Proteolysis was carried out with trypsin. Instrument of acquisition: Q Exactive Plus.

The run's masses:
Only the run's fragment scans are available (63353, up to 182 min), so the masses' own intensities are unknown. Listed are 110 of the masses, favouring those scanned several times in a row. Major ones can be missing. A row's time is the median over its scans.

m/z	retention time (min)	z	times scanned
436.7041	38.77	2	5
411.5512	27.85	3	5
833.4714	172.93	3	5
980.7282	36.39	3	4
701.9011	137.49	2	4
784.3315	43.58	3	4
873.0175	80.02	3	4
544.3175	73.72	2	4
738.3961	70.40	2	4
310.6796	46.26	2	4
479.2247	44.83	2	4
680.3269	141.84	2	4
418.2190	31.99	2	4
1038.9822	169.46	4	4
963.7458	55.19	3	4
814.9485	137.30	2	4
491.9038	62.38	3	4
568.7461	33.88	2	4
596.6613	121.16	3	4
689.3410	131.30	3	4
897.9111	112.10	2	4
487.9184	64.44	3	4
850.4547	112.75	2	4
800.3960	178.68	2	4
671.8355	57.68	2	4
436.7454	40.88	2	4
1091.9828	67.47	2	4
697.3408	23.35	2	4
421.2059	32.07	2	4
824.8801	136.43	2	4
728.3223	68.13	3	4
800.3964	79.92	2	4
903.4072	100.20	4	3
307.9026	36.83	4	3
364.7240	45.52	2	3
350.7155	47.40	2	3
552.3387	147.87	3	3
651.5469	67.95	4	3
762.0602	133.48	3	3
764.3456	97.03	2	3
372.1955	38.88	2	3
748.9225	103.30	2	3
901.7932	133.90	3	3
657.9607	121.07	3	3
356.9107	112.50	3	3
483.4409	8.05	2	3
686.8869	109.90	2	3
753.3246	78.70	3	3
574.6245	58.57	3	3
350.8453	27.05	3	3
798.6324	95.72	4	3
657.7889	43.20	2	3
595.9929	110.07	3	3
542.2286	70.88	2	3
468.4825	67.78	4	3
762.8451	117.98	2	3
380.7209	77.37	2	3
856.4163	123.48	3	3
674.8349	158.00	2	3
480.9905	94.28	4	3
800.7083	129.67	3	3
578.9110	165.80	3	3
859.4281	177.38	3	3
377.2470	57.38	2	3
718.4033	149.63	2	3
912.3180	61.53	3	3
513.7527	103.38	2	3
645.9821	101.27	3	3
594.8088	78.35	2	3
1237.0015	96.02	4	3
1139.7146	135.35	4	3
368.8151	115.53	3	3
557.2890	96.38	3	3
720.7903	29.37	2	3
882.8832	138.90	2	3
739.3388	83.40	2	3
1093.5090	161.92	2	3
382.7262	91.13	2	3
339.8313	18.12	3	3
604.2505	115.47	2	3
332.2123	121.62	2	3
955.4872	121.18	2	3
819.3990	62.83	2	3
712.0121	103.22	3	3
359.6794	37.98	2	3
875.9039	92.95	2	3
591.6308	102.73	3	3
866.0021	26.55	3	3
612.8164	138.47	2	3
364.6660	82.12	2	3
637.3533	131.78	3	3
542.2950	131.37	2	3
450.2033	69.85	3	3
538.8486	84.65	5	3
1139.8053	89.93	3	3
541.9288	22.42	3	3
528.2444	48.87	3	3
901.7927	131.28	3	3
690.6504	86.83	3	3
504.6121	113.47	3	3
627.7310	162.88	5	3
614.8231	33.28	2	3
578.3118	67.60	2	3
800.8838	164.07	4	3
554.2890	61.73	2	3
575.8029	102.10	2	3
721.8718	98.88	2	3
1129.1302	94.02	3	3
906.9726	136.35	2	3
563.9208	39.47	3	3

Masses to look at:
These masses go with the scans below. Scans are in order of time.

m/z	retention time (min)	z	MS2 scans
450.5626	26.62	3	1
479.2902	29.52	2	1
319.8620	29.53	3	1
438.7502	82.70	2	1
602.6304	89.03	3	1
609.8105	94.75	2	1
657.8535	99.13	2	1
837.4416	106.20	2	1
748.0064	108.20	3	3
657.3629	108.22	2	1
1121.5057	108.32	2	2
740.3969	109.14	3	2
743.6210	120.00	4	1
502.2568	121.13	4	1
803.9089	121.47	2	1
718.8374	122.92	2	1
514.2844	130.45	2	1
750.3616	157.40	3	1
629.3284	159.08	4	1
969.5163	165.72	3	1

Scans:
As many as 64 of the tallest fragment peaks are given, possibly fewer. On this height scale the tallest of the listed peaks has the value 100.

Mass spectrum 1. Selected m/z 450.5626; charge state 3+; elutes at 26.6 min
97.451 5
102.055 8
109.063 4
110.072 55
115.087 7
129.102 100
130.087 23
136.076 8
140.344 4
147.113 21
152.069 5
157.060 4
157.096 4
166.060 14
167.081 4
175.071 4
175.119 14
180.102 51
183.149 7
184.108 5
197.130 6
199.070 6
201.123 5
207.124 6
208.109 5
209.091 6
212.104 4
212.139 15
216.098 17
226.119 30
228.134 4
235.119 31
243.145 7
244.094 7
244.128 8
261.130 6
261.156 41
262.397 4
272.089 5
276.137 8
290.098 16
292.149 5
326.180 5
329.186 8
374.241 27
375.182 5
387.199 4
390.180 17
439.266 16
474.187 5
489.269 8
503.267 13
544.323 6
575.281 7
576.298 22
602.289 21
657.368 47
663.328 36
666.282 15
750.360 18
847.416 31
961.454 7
Rank 1: LM(ox)KNPSSSDINK (very strong, 99%)
Marked peaks:
- y1-H2O+, 129.102
- y1-NH3+, 130.087
- y1+, 147.113
- b2-CH4SO+, 197.130
- y2-H2O+, 243.145
- y2-NH3+, 244.128
- b2+, 261.130
- y2+, 261.156
- internal-SSD-H2O, 272.089
- internal-SSD, 290.098
- b5-NH3++, 292.149
- y3+, 374.241
- internal-M(ox)KN, 390.180
- b4-CH4SO+, 439.266
- internal-PSSSD, 474.187
- y4+, 489.269
- b4+, 503.267
- y5+, 576.298
- b11++, 602.289
- y6+, 663.328
- y7+, 750.360
- y8+, 847.416
- y9+, 961.454

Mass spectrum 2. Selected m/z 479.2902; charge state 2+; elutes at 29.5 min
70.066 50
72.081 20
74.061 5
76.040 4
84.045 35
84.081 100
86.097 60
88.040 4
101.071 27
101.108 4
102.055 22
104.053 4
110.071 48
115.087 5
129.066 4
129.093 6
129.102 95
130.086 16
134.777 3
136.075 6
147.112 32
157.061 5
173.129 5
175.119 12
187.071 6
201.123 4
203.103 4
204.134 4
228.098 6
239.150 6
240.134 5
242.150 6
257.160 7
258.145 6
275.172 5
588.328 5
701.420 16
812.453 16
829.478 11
Rank 1: KQLAEIQK (very strong, 99%)
Marked peaks:
- Imm-E-H2O, 84.045
- Imm-K-NH3, 84.081
- Imm-L/I, 86.097
- Imm-Q, 101.071
- a1+, 101.108
- Imm-E, 102.055
- y1-H2O+, 129.102
- y1-NH3+, 130.086
- y1+, 147.112
- b2-H2O+, 239.150
- b2-NH3+, 240.134
- b2+, 257.160
- y2-NH3+, 258.145
- y2+, 275.172
- y5+, 588.328
- y6+, 701.420
- y7-NH3+, 812.453
- y7+, 829.478

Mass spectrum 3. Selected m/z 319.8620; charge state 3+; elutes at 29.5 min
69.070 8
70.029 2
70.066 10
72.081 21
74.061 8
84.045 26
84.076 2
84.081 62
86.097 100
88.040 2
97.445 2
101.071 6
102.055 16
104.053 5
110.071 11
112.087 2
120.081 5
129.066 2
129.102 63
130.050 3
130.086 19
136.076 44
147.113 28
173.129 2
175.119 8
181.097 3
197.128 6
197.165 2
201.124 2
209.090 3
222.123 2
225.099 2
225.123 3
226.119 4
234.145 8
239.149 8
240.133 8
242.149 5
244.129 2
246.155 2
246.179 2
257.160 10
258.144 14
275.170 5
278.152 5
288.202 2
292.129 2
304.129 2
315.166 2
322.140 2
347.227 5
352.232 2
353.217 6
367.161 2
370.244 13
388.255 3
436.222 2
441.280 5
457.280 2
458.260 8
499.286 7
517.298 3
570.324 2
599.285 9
The same neutral mass as scan 2, in a different charge state and at about the same time. Shared peaks include scan 2's b2+, y1+ and y2+.
Rank 1: KQLAEIQK (very strong, 99%)
Marked peaks:
- y1++, 74.061
- Imm-E-H2O, 84.045
- Imm-K-NH3, 84.081
- Imm-L/I, 86.097
- Imm-Q, 101.071
- Imm-E, 102.055
- b2-H2O++, 120.081
- y1-H2O+, 129.102
- y1-NH3+, 130.086
- y1+, 147.113
- b2-H2O+, 239.149
- b2-NH3+, 240.133
- b2+, 257.160
- y2-NH3+, 258.144
- y2+, 275.170
- b3-H2O+, 352.232
- b3-NH3+, 353.217
- b3+, 370.244
- y3+, 388.255
- b4+, 441.280
- y4-H2O+, 499.286
- y4+, 517.298
- b5+, 570.324

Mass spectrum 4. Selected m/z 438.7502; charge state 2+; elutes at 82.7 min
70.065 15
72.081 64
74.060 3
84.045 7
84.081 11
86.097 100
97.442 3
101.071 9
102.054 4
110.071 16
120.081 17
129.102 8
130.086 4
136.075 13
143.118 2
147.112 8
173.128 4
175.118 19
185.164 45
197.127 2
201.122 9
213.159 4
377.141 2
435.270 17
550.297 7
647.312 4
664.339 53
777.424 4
Rank 1: VINDFLR (strong, 90%)
Marked peaks:
- Imm-V, 72.081
- Imm-L/I, 86.097
- Imm-F, 120.081
- y1+, 175.118
- a2+, 185.164
- b2+, 213.159
- internal-NDF, 377.141
- y3+, 435.270
- y4+, 550.297
- y5-NH3+, 647.312
- y5+, 664.339
- y6+, 777.424

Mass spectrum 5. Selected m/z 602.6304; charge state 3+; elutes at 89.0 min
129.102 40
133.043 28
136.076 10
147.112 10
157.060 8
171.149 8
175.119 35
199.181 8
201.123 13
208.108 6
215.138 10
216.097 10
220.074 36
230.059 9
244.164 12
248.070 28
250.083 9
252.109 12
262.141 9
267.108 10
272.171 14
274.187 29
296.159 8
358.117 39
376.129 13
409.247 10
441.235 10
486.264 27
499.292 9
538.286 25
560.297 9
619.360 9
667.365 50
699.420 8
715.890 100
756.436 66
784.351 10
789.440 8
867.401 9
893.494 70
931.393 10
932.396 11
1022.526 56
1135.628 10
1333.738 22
Rank 1: C(cam)SQPPTIEHGSINLPR (strong, 90%)
Marked peaks:
- a1+, 133.043
- y1+, 175.119
- internal-SI, 201.123
- internal-TI, 215.138
- internal-SQ, 216.097
- a2+, 220.074
- b2-H2O+, 230.059
- b2+, 248.070
- internal-EH, 267.108
- y2+, 272.171
- internal-PPT, 296.159
- b3-H2O+, 358.117
- b3+, 376.129
- internal-PPTI, 409.247
- internal-PTIE, 441.235
- y4+, 499.292
- internal-PPTIE, 538.286
- y12++, 667.365
- y6+, 699.420
- y13++, 715.890
- y7+, 756.436
- b7+, 784.351
- y8+, 893.494
- y9+, 1022.526
- y10+, 1135.628
- y12+, 1333.738

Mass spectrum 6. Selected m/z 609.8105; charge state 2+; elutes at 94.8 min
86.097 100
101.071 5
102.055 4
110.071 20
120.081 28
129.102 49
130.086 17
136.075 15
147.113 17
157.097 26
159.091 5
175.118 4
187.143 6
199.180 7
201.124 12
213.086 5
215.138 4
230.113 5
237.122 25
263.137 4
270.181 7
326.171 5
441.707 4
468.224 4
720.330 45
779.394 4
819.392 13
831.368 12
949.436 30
Rank 1: unassigned

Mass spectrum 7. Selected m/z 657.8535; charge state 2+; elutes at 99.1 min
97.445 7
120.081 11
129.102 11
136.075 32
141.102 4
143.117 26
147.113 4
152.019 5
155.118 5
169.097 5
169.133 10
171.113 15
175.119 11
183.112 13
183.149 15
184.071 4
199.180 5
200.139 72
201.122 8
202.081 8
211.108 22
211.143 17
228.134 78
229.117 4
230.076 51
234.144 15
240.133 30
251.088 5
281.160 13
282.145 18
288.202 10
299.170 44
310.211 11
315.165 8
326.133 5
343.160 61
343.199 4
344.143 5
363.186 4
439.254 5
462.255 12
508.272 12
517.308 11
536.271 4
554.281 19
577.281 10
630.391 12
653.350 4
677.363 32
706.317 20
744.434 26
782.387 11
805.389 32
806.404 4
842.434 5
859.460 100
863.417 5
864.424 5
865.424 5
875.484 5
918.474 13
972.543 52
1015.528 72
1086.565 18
Rank 1: NDLIN(deam)NLGTIAR (strong, 95%)
Marked peaks:
- y1+, 175.119
- a2+, 202.081
- b2+, 230.076
- a3+, 315.165
- b3-NH3+, 326.133
- b3+, 343.160
- internal-GTIA, 343.199
- y5+, 517.308
- y6+, 630.391
- y7+, 744.434
- y8-NH3+, 842.434
- y8+, 859.460
- y9+, 972.543

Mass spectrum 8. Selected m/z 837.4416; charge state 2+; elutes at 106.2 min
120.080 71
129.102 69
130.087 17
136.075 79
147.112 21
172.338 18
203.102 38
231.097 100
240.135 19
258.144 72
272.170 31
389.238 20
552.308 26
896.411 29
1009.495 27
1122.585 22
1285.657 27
Rank 1: TEVNTN(deam)HVLIYIEK (weak, 50%) or TEVN(deam)TNHVLIYIEK (very weak, 35%)
Same sequence; the site is what is uncertain.
Marked peaks under the best match:
- y1-H2O+, 129.102
- y1-NH3+, 130.087
- Imm-Y, 136.075
- y1+, 147.112
- a2+, 203.102
- b2+, 231.097
- y2-H2O+, 258.144
- y3+, 389.238
- y4+, 552.308
- b8+, 896.411
- b9+, 1009.495
- b10+, 1122.585
- b11+, 1285.657

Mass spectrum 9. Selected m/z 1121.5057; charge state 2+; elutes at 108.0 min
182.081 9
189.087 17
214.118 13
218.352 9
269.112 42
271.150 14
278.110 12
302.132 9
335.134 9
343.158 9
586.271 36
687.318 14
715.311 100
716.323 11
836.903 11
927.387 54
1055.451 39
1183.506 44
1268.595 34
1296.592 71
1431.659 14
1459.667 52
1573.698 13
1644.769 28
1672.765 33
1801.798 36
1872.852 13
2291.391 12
Rank 1: NRWEEPDQQLYNVEATSY (very strong, 99%)
Marked peaks:
- y1+, 182.081
- internal-TS, 189.087
- internal-NV, 214.118
- y2+, 269.112
- b2+, 271.150
- internal-YN, 278.110
- internal-EAT, 302.132
- internal-NVE, 343.158
- b4+, 586.271
- a5+, 687.318
- b5+, 715.311
- b7+, 927.387
- b8+, 1055.451
- b9+, 1183.506
- a10+, 1268.595
- b10+, 1296.592
- a11+, 1431.659
- b11+, 1459.667
- b12+, 1573.698
- a13+, 1644.769
- b13+, 1672.765
- b14+, 1801.798
- b15+, 1872.852

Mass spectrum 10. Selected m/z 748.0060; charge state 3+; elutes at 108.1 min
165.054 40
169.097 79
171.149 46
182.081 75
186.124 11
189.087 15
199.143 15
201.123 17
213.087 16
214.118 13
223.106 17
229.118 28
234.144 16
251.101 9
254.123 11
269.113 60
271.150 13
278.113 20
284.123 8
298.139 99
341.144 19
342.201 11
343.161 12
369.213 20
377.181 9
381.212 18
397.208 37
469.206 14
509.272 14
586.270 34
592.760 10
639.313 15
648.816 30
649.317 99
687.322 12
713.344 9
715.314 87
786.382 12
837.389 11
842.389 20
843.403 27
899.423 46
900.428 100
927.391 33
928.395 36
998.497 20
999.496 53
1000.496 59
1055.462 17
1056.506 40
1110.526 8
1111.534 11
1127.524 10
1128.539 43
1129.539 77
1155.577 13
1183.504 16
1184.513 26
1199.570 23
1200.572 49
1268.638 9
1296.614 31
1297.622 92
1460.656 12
Same neutral mass as scan 9, at another charge and at about the same time. The peaks in common include scan 9's b2+, b4+, b5+, b7+, b8+, b9+, y1+ and y2+.
Rank 1: NRWEEPDQQLYNVEATSY (very strong, 99%)
Marked peaks:
- y1+, 182.081
- b3++, 229.118
- y2-H2O+, 251.101
- b2-NH3+, 254.123
- y2+, 269.113
- b2+, 271.150
- internal-PDQ, 341.144
- internal-NVE, 343.161
- internal-YNV, 377.181
- internal-PDQQ, 469.206
- b4+, 586.270
- a5+, 687.322
- b5+, 715.314
- b7+, 927.391
- y8-H2O+, 928.395
- b8+, 1055.462
- b9+, 1183.504

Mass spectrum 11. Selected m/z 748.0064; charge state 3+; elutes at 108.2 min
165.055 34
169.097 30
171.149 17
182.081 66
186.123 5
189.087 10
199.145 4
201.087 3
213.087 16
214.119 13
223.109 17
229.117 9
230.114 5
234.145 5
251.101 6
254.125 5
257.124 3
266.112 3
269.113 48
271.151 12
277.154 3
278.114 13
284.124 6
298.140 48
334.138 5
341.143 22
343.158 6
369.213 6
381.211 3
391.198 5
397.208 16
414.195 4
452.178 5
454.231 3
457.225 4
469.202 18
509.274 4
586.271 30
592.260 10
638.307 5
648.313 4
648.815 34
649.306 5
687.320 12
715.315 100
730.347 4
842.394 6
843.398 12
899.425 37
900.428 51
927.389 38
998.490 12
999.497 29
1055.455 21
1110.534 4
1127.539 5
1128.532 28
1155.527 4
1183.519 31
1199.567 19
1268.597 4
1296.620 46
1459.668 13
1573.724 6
The same neutral mass as scan 9, in a different charge state and at about the same time. Recurring here: scan 9's b7+, b8+, b9+, b10+, b11+, b12+, y1+ and y2+.
Rank 1: NRWEEPDQQLYNVEATSY (very strong, 99%)
Marked peaks:
- y1+, 182.081
- internal-NV-CO, 186.123
- internal-TS, 189.087
- internal-EA, 201.087
- internal-PD, 213.087
- internal-NV, 214.119
- b3++, 229.117
- y2-H2O+, 251.101
- b2-NH3+, 254.125
- internal-QQ, 257.124
- y2+, 269.113
- b2+, 271.151
- internal-LY, 277.154
- internal-YN, 278.114
- internal-PDQ, 341.143
- internal-LYN, 391.198
- b3+, 457.225
- internal-PDQQ, 469.202
- b4+, 586.271
- b9++, 592.260
- a5+, 687.320
- b5+, 715.315
- b11++, 730.347
- b7+, 927.389
- b8+, 1055.455
- b9+, 1183.519
- a10+, 1268.597
- b10+, 1296.620
- b11+, 1459.668
- b12+, 1573.724

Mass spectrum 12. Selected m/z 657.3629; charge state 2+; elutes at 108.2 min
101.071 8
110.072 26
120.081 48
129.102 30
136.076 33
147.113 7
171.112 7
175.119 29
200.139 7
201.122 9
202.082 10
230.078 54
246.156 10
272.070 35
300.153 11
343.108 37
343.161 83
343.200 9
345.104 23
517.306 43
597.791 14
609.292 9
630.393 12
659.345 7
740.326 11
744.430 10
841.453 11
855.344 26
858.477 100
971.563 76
Compared with scan 7, the neutral mass is about 0.98 Da lighter. The peaks in common include that scan's b2+, b3+, y1+, y5+, y6+ and y7+. Moved by the same mass: scan 7's y8+ to 858.477, y9+ to 971.563.
Rank 1: NDLINNLGTIAR (very strong, 99%)
Marked peaks:
- internal-LG, 171.112
- y1+, 175.119
- a2+, 202.082
- b2+, 230.078
- y2+, 246.156
- b3+, 343.161
- internal-GTIA, 343.200
- y5+, 517.306
- y6+, 630.393
- y7+, 744.430
- y8-NH3+, 841.453
- y8+, 858.477
- y9+, 971.563

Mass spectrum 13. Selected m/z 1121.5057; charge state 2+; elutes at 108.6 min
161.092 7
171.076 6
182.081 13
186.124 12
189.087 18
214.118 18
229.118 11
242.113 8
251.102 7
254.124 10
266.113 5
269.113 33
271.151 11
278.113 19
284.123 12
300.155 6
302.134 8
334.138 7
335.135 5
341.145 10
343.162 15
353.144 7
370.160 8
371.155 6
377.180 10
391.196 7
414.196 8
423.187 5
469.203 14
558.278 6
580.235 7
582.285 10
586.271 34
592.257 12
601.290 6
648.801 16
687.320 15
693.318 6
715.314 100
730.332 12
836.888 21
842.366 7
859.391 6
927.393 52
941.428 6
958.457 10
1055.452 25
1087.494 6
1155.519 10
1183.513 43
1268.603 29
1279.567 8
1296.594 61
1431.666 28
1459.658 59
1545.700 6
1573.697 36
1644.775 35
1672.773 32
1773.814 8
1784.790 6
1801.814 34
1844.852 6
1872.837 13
The same precursor as scan 9. The peaks in common include that scan's b10+, b11+, b12+, b13+, b14+, b15+, y1+ and y2+.
Rank 1: NRWEEPDQQLYNVEATSY (very strong, 99%)
Marked peaks:
- internal-TS-CO, 161.092
- internal-TS-H2O, 171.076
- y1+, 182.081
- internal-NV-CO, 186.124
- internal-TS, 189.087
- internal-NV, 214.118
- internal-VE, 229.118
- y2-H2O+, 251.102
- b2-NH3+, 254.124
- y2+, 269.113
- b2+, 271.151
- internal-YN, 278.113
- internal-EAT-H2O, 284.123
- internal-VEA, 300.155
- internal-EAT, 302.134
- internal-PDQ, 341.145
- internal-NVE, 343.162
- y3+, 370.160
- internal-YNV, 377.180
- internal-LYN, 391.196
- internal-NVEA, 414.196
- y4-H2O+, 423.187
- internal-PDQQ, 469.203
- a4+, 558.278
- internal-PDQQL, 582.285
- b4+, 586.271
- b9++, 592.257
- b10++, 648.801
- a5+, 687.320
- b5+, 715.314
- b11++, 730.332
- b13++, 836.888
- b7+, 927.393
- b8+, 1055.452
- a9+, 1155.519
- b9+, 1183.513
- a10+, 1268.603
- b10-NH3+, 1279.567
- b10+, 1296.594
- a11+, 1431.666
- b11+, 1459.658
- a12+, 1545.700
- b12+, 1573.697
- a13+, 1644.775
- b13+, 1672.773
- a14+, 1773.814
- b14-NH3+, 1784.790
- b14+, 1801.814
- a15+, 1844.852
- b15+, 1872.837

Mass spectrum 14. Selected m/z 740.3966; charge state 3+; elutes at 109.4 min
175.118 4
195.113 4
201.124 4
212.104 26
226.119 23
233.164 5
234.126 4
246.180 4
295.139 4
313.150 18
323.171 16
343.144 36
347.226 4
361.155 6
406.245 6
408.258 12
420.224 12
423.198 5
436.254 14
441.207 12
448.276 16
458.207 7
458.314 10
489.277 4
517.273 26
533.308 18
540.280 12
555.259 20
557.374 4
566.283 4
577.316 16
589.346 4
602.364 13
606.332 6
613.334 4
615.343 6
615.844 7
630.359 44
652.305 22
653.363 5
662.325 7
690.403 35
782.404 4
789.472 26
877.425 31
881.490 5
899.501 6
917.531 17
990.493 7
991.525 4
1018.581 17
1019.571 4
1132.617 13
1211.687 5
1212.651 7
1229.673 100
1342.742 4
Rank 1: ISC(cam)PPPPQIPNTQVIETTVK (very strong, 99%)
Marked peaks:
- internal-PP, 195.113
- b2+, 201.124
- internal-PN, 212.104
- internal-PQ, 226.119
- y2+, 246.180
- internal-PNT-H2O, 295.139
- internal-PNT, 313.150
- internal-PPQ, 323.171
- b3-H2O+, 343.144
- y3+, 347.226
- b3+, 361.155
- internal-PPPQ, 420.224
- internal-PPQI, 436.254
- internal-PNTQ, 441.207
- y4+, 448.276
- b4+, 458.207
- internal-PPPPQ, 517.273
- internal-PPPQI, 533.308
- internal-PNTQV, 540.280
- b5+, 555.259
- y5+, 577.316
- y11-H2O++, 606.332
- y11++, 615.343
- y11++ isotope, 615.844
- internal-PPPPQI, 630.359
- b6+, 652.305
- internal-PNTQVI, 653.363
- y6+, 690.403
- y7+, 789.472
- b8+, 877.425
- y16++, 881.490
- y8+, 917.531
- b9+, 990.493
- y9+, 1018.581
- y10+, 1132.617
- y11-NH3+, 1212.651
- y11+, 1229.673
- y12+, 1342.742

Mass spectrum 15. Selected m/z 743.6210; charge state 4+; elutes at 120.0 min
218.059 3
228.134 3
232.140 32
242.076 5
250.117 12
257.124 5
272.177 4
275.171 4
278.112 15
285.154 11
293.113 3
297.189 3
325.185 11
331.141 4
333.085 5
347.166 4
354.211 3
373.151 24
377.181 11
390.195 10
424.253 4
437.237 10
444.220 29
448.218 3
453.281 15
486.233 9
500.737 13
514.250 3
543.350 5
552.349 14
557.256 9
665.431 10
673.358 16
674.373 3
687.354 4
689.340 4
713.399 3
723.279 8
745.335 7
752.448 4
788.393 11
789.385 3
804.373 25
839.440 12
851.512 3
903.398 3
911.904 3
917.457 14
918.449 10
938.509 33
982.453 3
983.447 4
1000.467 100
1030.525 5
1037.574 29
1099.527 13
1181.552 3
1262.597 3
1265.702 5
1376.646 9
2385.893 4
Rank 1: GEWIKPGAVVIDC(cam)GINYVPDDTKPN(deam)GR (very strong, 99%)
Marked peaks:
- internal-C(cam)G, 218.059
- internal-IN, 228.134
- y2+, 232.140
- internal-NY-CO, 250.117
- internal-NY, 278.112
- internal-GIN, 285.154
- internal-PGAV, 325.185
- internal-C(cam)GI, 331.141
- internal-DC(cam)G, 333.085
- y3+, 347.166
- internal-KPGA, 354.211
- b3+, 373.151
- internal-NYV, 377.181
- internal-PGAVV, 424.253
- y4+, 444.220
- internal-GINY, 448.218
- b4+, 486.233
- y9++, 500.737
- internal-PDDTK, 557.256
- y6+, 673.358
- y7+, 788.393
- b8+, 839.440
- b9+, 938.509
- y9-H2O+, 982.453
- y9-NH3+, 983.447
- y9+, 1000.467
- b10+, 1037.574
- y10+, 1099.527
- y11+, 1262.597
- y12+, 1376.646

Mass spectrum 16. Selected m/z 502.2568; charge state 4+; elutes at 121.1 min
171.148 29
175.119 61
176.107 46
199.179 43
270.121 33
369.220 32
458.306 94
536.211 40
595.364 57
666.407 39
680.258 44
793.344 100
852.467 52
Rank 1: GSPHGEDLLFTDAAHGLLR (strong, 90%)
Marked peaks:
- y1+, 175.119
- y7++, 369.220
- y4+, 458.306
- internal-PHGED, 536.211
- y5+, 595.364
- y6+, 666.407
- b7+, 680.258
- b8+, 793.344
- y8+, 852.467

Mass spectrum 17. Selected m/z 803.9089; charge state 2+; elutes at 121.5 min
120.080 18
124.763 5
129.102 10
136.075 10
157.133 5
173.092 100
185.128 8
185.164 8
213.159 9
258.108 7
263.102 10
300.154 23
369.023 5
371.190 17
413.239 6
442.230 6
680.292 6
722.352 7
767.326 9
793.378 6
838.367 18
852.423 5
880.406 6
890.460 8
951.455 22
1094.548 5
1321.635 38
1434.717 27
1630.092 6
Rank 1: IADALASAAGHLDDLPG (strong, 90%)
Marked peaks:
- a2+, 157.133
- y2+, 173.092
- b2+, 185.128
- internal-ADA, 258.108
- b3+, 300.154
- b4+, 371.190
- b14+, 1321.635
- b15+, 1434.717

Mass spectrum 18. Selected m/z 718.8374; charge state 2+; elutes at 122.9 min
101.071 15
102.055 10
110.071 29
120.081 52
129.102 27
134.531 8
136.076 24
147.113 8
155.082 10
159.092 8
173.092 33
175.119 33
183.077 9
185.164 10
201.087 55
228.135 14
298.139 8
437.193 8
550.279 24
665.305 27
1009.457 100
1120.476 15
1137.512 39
Rank 1: no reliable match

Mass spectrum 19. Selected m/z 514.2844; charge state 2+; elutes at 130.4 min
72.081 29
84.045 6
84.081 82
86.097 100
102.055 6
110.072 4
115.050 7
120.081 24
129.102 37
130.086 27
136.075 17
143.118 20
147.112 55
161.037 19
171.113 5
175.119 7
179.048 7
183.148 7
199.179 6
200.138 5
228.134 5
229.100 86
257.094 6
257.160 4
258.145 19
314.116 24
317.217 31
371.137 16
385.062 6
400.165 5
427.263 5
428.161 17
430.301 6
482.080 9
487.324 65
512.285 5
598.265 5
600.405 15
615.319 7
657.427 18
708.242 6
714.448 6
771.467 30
Rank 1: C(pyrocam)IGGGIGIGIK (moderate, 75%)
Marked peaks:
- Imm-K-NH3, 84.081
- Imm-L/I, 86.097
- internal-GG, 115.050
- y1-H2O+, 129.102
- y1-NH3+, 130.086
- internal-IG-CO, 143.118
- y1+, 147.112
- internal-IG, 171.113
- internal-IGG, 228.134
- a2+, 229.100
- b2+, 257.094
- b3+, 314.116
- y3+, 317.217
- b4+, 371.137
- a5+, 400.165
- b5+, 428.161
- y4+, 430.301
- y5+, 487.324
- b7+, 598.265
- y6+, 600.405
- y7+, 657.427
- y8+, 714.448
- y9+, 771.467

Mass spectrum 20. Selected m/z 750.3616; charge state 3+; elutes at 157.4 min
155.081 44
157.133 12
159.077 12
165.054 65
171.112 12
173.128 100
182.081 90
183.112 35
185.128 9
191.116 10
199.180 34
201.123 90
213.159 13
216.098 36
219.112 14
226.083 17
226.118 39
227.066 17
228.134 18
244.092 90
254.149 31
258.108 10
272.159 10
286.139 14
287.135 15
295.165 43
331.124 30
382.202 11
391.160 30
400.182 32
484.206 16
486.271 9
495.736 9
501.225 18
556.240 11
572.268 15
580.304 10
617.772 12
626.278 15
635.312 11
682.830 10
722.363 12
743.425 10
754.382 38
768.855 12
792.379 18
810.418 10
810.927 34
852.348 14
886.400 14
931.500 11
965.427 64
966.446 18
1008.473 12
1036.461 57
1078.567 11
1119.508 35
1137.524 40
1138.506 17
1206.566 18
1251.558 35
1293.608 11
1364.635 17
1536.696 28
Rank 1: DQSPASHEIATNLGDFAISLY (very strong, 99%)
Marked peaks:
- internal-IA-CO, 157.133
- internal-AS, 159.077
- internal-LG, 171.112
- internal-IS-CO, 173.128
- y1+, 182.081
- internal-IS-H2O, 183.112
- internal-IA, 185.128
- internal-FA-CO, 191.116
- internal-IS, 201.123
- a2+, 216.098
- internal-FA, 219.112
- b2-H2O+, 226.083
- b2-NH3+, 227.066
- internal-NL, 228.134
- b2+, 244.092
- internal-AIS-H2O, 254.149
- internal-AIS, 272.159
- internal-LGD, 286.139
- internal-ATN, 287.135
- y2+, 295.165
- b3+, 331.124
- y3+, 382.202
- internal-GDFA, 391.160
- internal-NLGD, 400.182
- b12-NH3++, 617.772
- b12++, 626.278
- internal-PASHEI, 635.312
- b13++, 682.830
- b15++, 768.855
- y7-H2O+, 810.418
- b8+, 852.348
- b9+, 965.427
- a10+, 1008.473
- b10+, 1036.461
- b11-H2O+, 1119.508
- b11+, 1137.524
- b12+, 1251.558
- b13+, 1364.635
- b15+, 1536.696

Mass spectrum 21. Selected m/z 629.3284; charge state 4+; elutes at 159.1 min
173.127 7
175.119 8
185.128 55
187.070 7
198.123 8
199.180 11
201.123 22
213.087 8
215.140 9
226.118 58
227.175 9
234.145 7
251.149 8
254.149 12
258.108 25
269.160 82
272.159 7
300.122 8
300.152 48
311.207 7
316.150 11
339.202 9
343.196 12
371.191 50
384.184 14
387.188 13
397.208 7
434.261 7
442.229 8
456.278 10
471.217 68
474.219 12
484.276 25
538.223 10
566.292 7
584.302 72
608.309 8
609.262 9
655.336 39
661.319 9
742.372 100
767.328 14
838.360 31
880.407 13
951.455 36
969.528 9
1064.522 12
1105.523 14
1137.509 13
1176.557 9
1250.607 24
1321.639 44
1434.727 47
Relative to scan 17, the neutral mass is about 907.48 Da heavier. Recurring here: scan 17's b2+, b3+, b4+, b14+ and b15+.
Rank 1: IADALASAAGHLDDLPGALSALSDLH (strong, 90%)
Marked peaks:
- internal-LS-CO, 173.127
- b2+, 185.128
- internal-AD, 187.070
- internal-LS, 201.123
- internal-PGA, 226.118
- y2-H2O+, 251.149
- internal-ADA, 258.108
- y2+, 269.160
- a3+, 272.159
- b3+, 300.152
- internal-LSD, 316.150
- internal-LPGA, 339.202
- a4+, 343.196
- b4+, 371.191
- y3+, 384.184
- internal-ALSD, 387.188
- a5+, 456.278
- y4+, 471.217
- b5+, 484.276
- y5-H2O+, 566.292
- y5+, 584.302
- y6+, 655.336
- b14++, 661.319
- y7+, 742.372
- b14+, 1321.639
- b15+, 1434.727

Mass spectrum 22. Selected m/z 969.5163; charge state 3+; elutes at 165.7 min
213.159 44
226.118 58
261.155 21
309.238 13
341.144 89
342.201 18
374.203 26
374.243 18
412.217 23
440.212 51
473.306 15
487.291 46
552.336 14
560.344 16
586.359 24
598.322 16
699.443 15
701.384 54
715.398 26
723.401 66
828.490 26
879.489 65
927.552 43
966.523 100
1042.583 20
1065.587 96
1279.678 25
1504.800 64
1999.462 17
Rank 1: LVEPIYLVDISC(cam)PQDVVSGVYSVLNK (very strong, 99%)
Marked peaks:
- b2+, 213.159
- internal-PQ, 226.118
- y2+, 261.155
- internal-PQD, 341.144
- b3+, 342.201
- internal-PIY, 374.203
- y3+, 374.243
- internal-PQDV, 440.212
- y4+, 473.306
- internal-PIYL, 487.291
- b5+, 552.336
- y5+, 560.344
- internal-PIYLV, 586.359
- internal-PIYLVD, 701.384
- b6+, 715.398
- y6+, 723.401
- b7+, 828.490
- y8+, 879.489
- b8+, 927.552
- y9+, 966.523
- b9+, 1042.583
- y10+, 1065.587
- y12+, 1279.678
- y14+, 1504.800

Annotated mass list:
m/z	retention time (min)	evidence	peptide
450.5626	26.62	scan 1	LM(ox)KNPSSSDINK
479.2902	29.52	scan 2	KQLAEIQK
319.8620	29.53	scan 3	KQLAEIQK
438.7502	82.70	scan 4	VINDFLR
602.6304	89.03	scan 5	C(cam)SQPPTIEHGSINLPR
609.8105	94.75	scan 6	unlabelled
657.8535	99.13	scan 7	NDLIN(deam)NLGTIAR
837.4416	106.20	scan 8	TEVNTN(deam)HVLIYIEK (site uncertain)
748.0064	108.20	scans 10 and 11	NRWEEPDQQLYNVEATSY
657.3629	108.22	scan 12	NDLINNLGTIAR
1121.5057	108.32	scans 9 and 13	NRWEEPDQQLYNVEATSY
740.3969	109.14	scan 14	ISC(cam)PPPPQIPNTQVIETTVK
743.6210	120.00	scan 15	GEWIKPGAVVIDC(cam)GINYVPDDTKPN(deam)GR
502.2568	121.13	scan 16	GSPHGEDLLFTDAAHGLLR
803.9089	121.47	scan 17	IADALASAAGHLDDLPG
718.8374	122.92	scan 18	unlabelled
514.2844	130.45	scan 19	C(pyrocam)IGGGIGIGIK (uncertain)
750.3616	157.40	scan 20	DQSPASHEIATNLGDFAISLY
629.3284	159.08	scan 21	IADALASAAGHLDDLPGALSALSDLH
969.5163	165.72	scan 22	LVEPIYLVDISC(cam)PQDVVSGVYSVLNK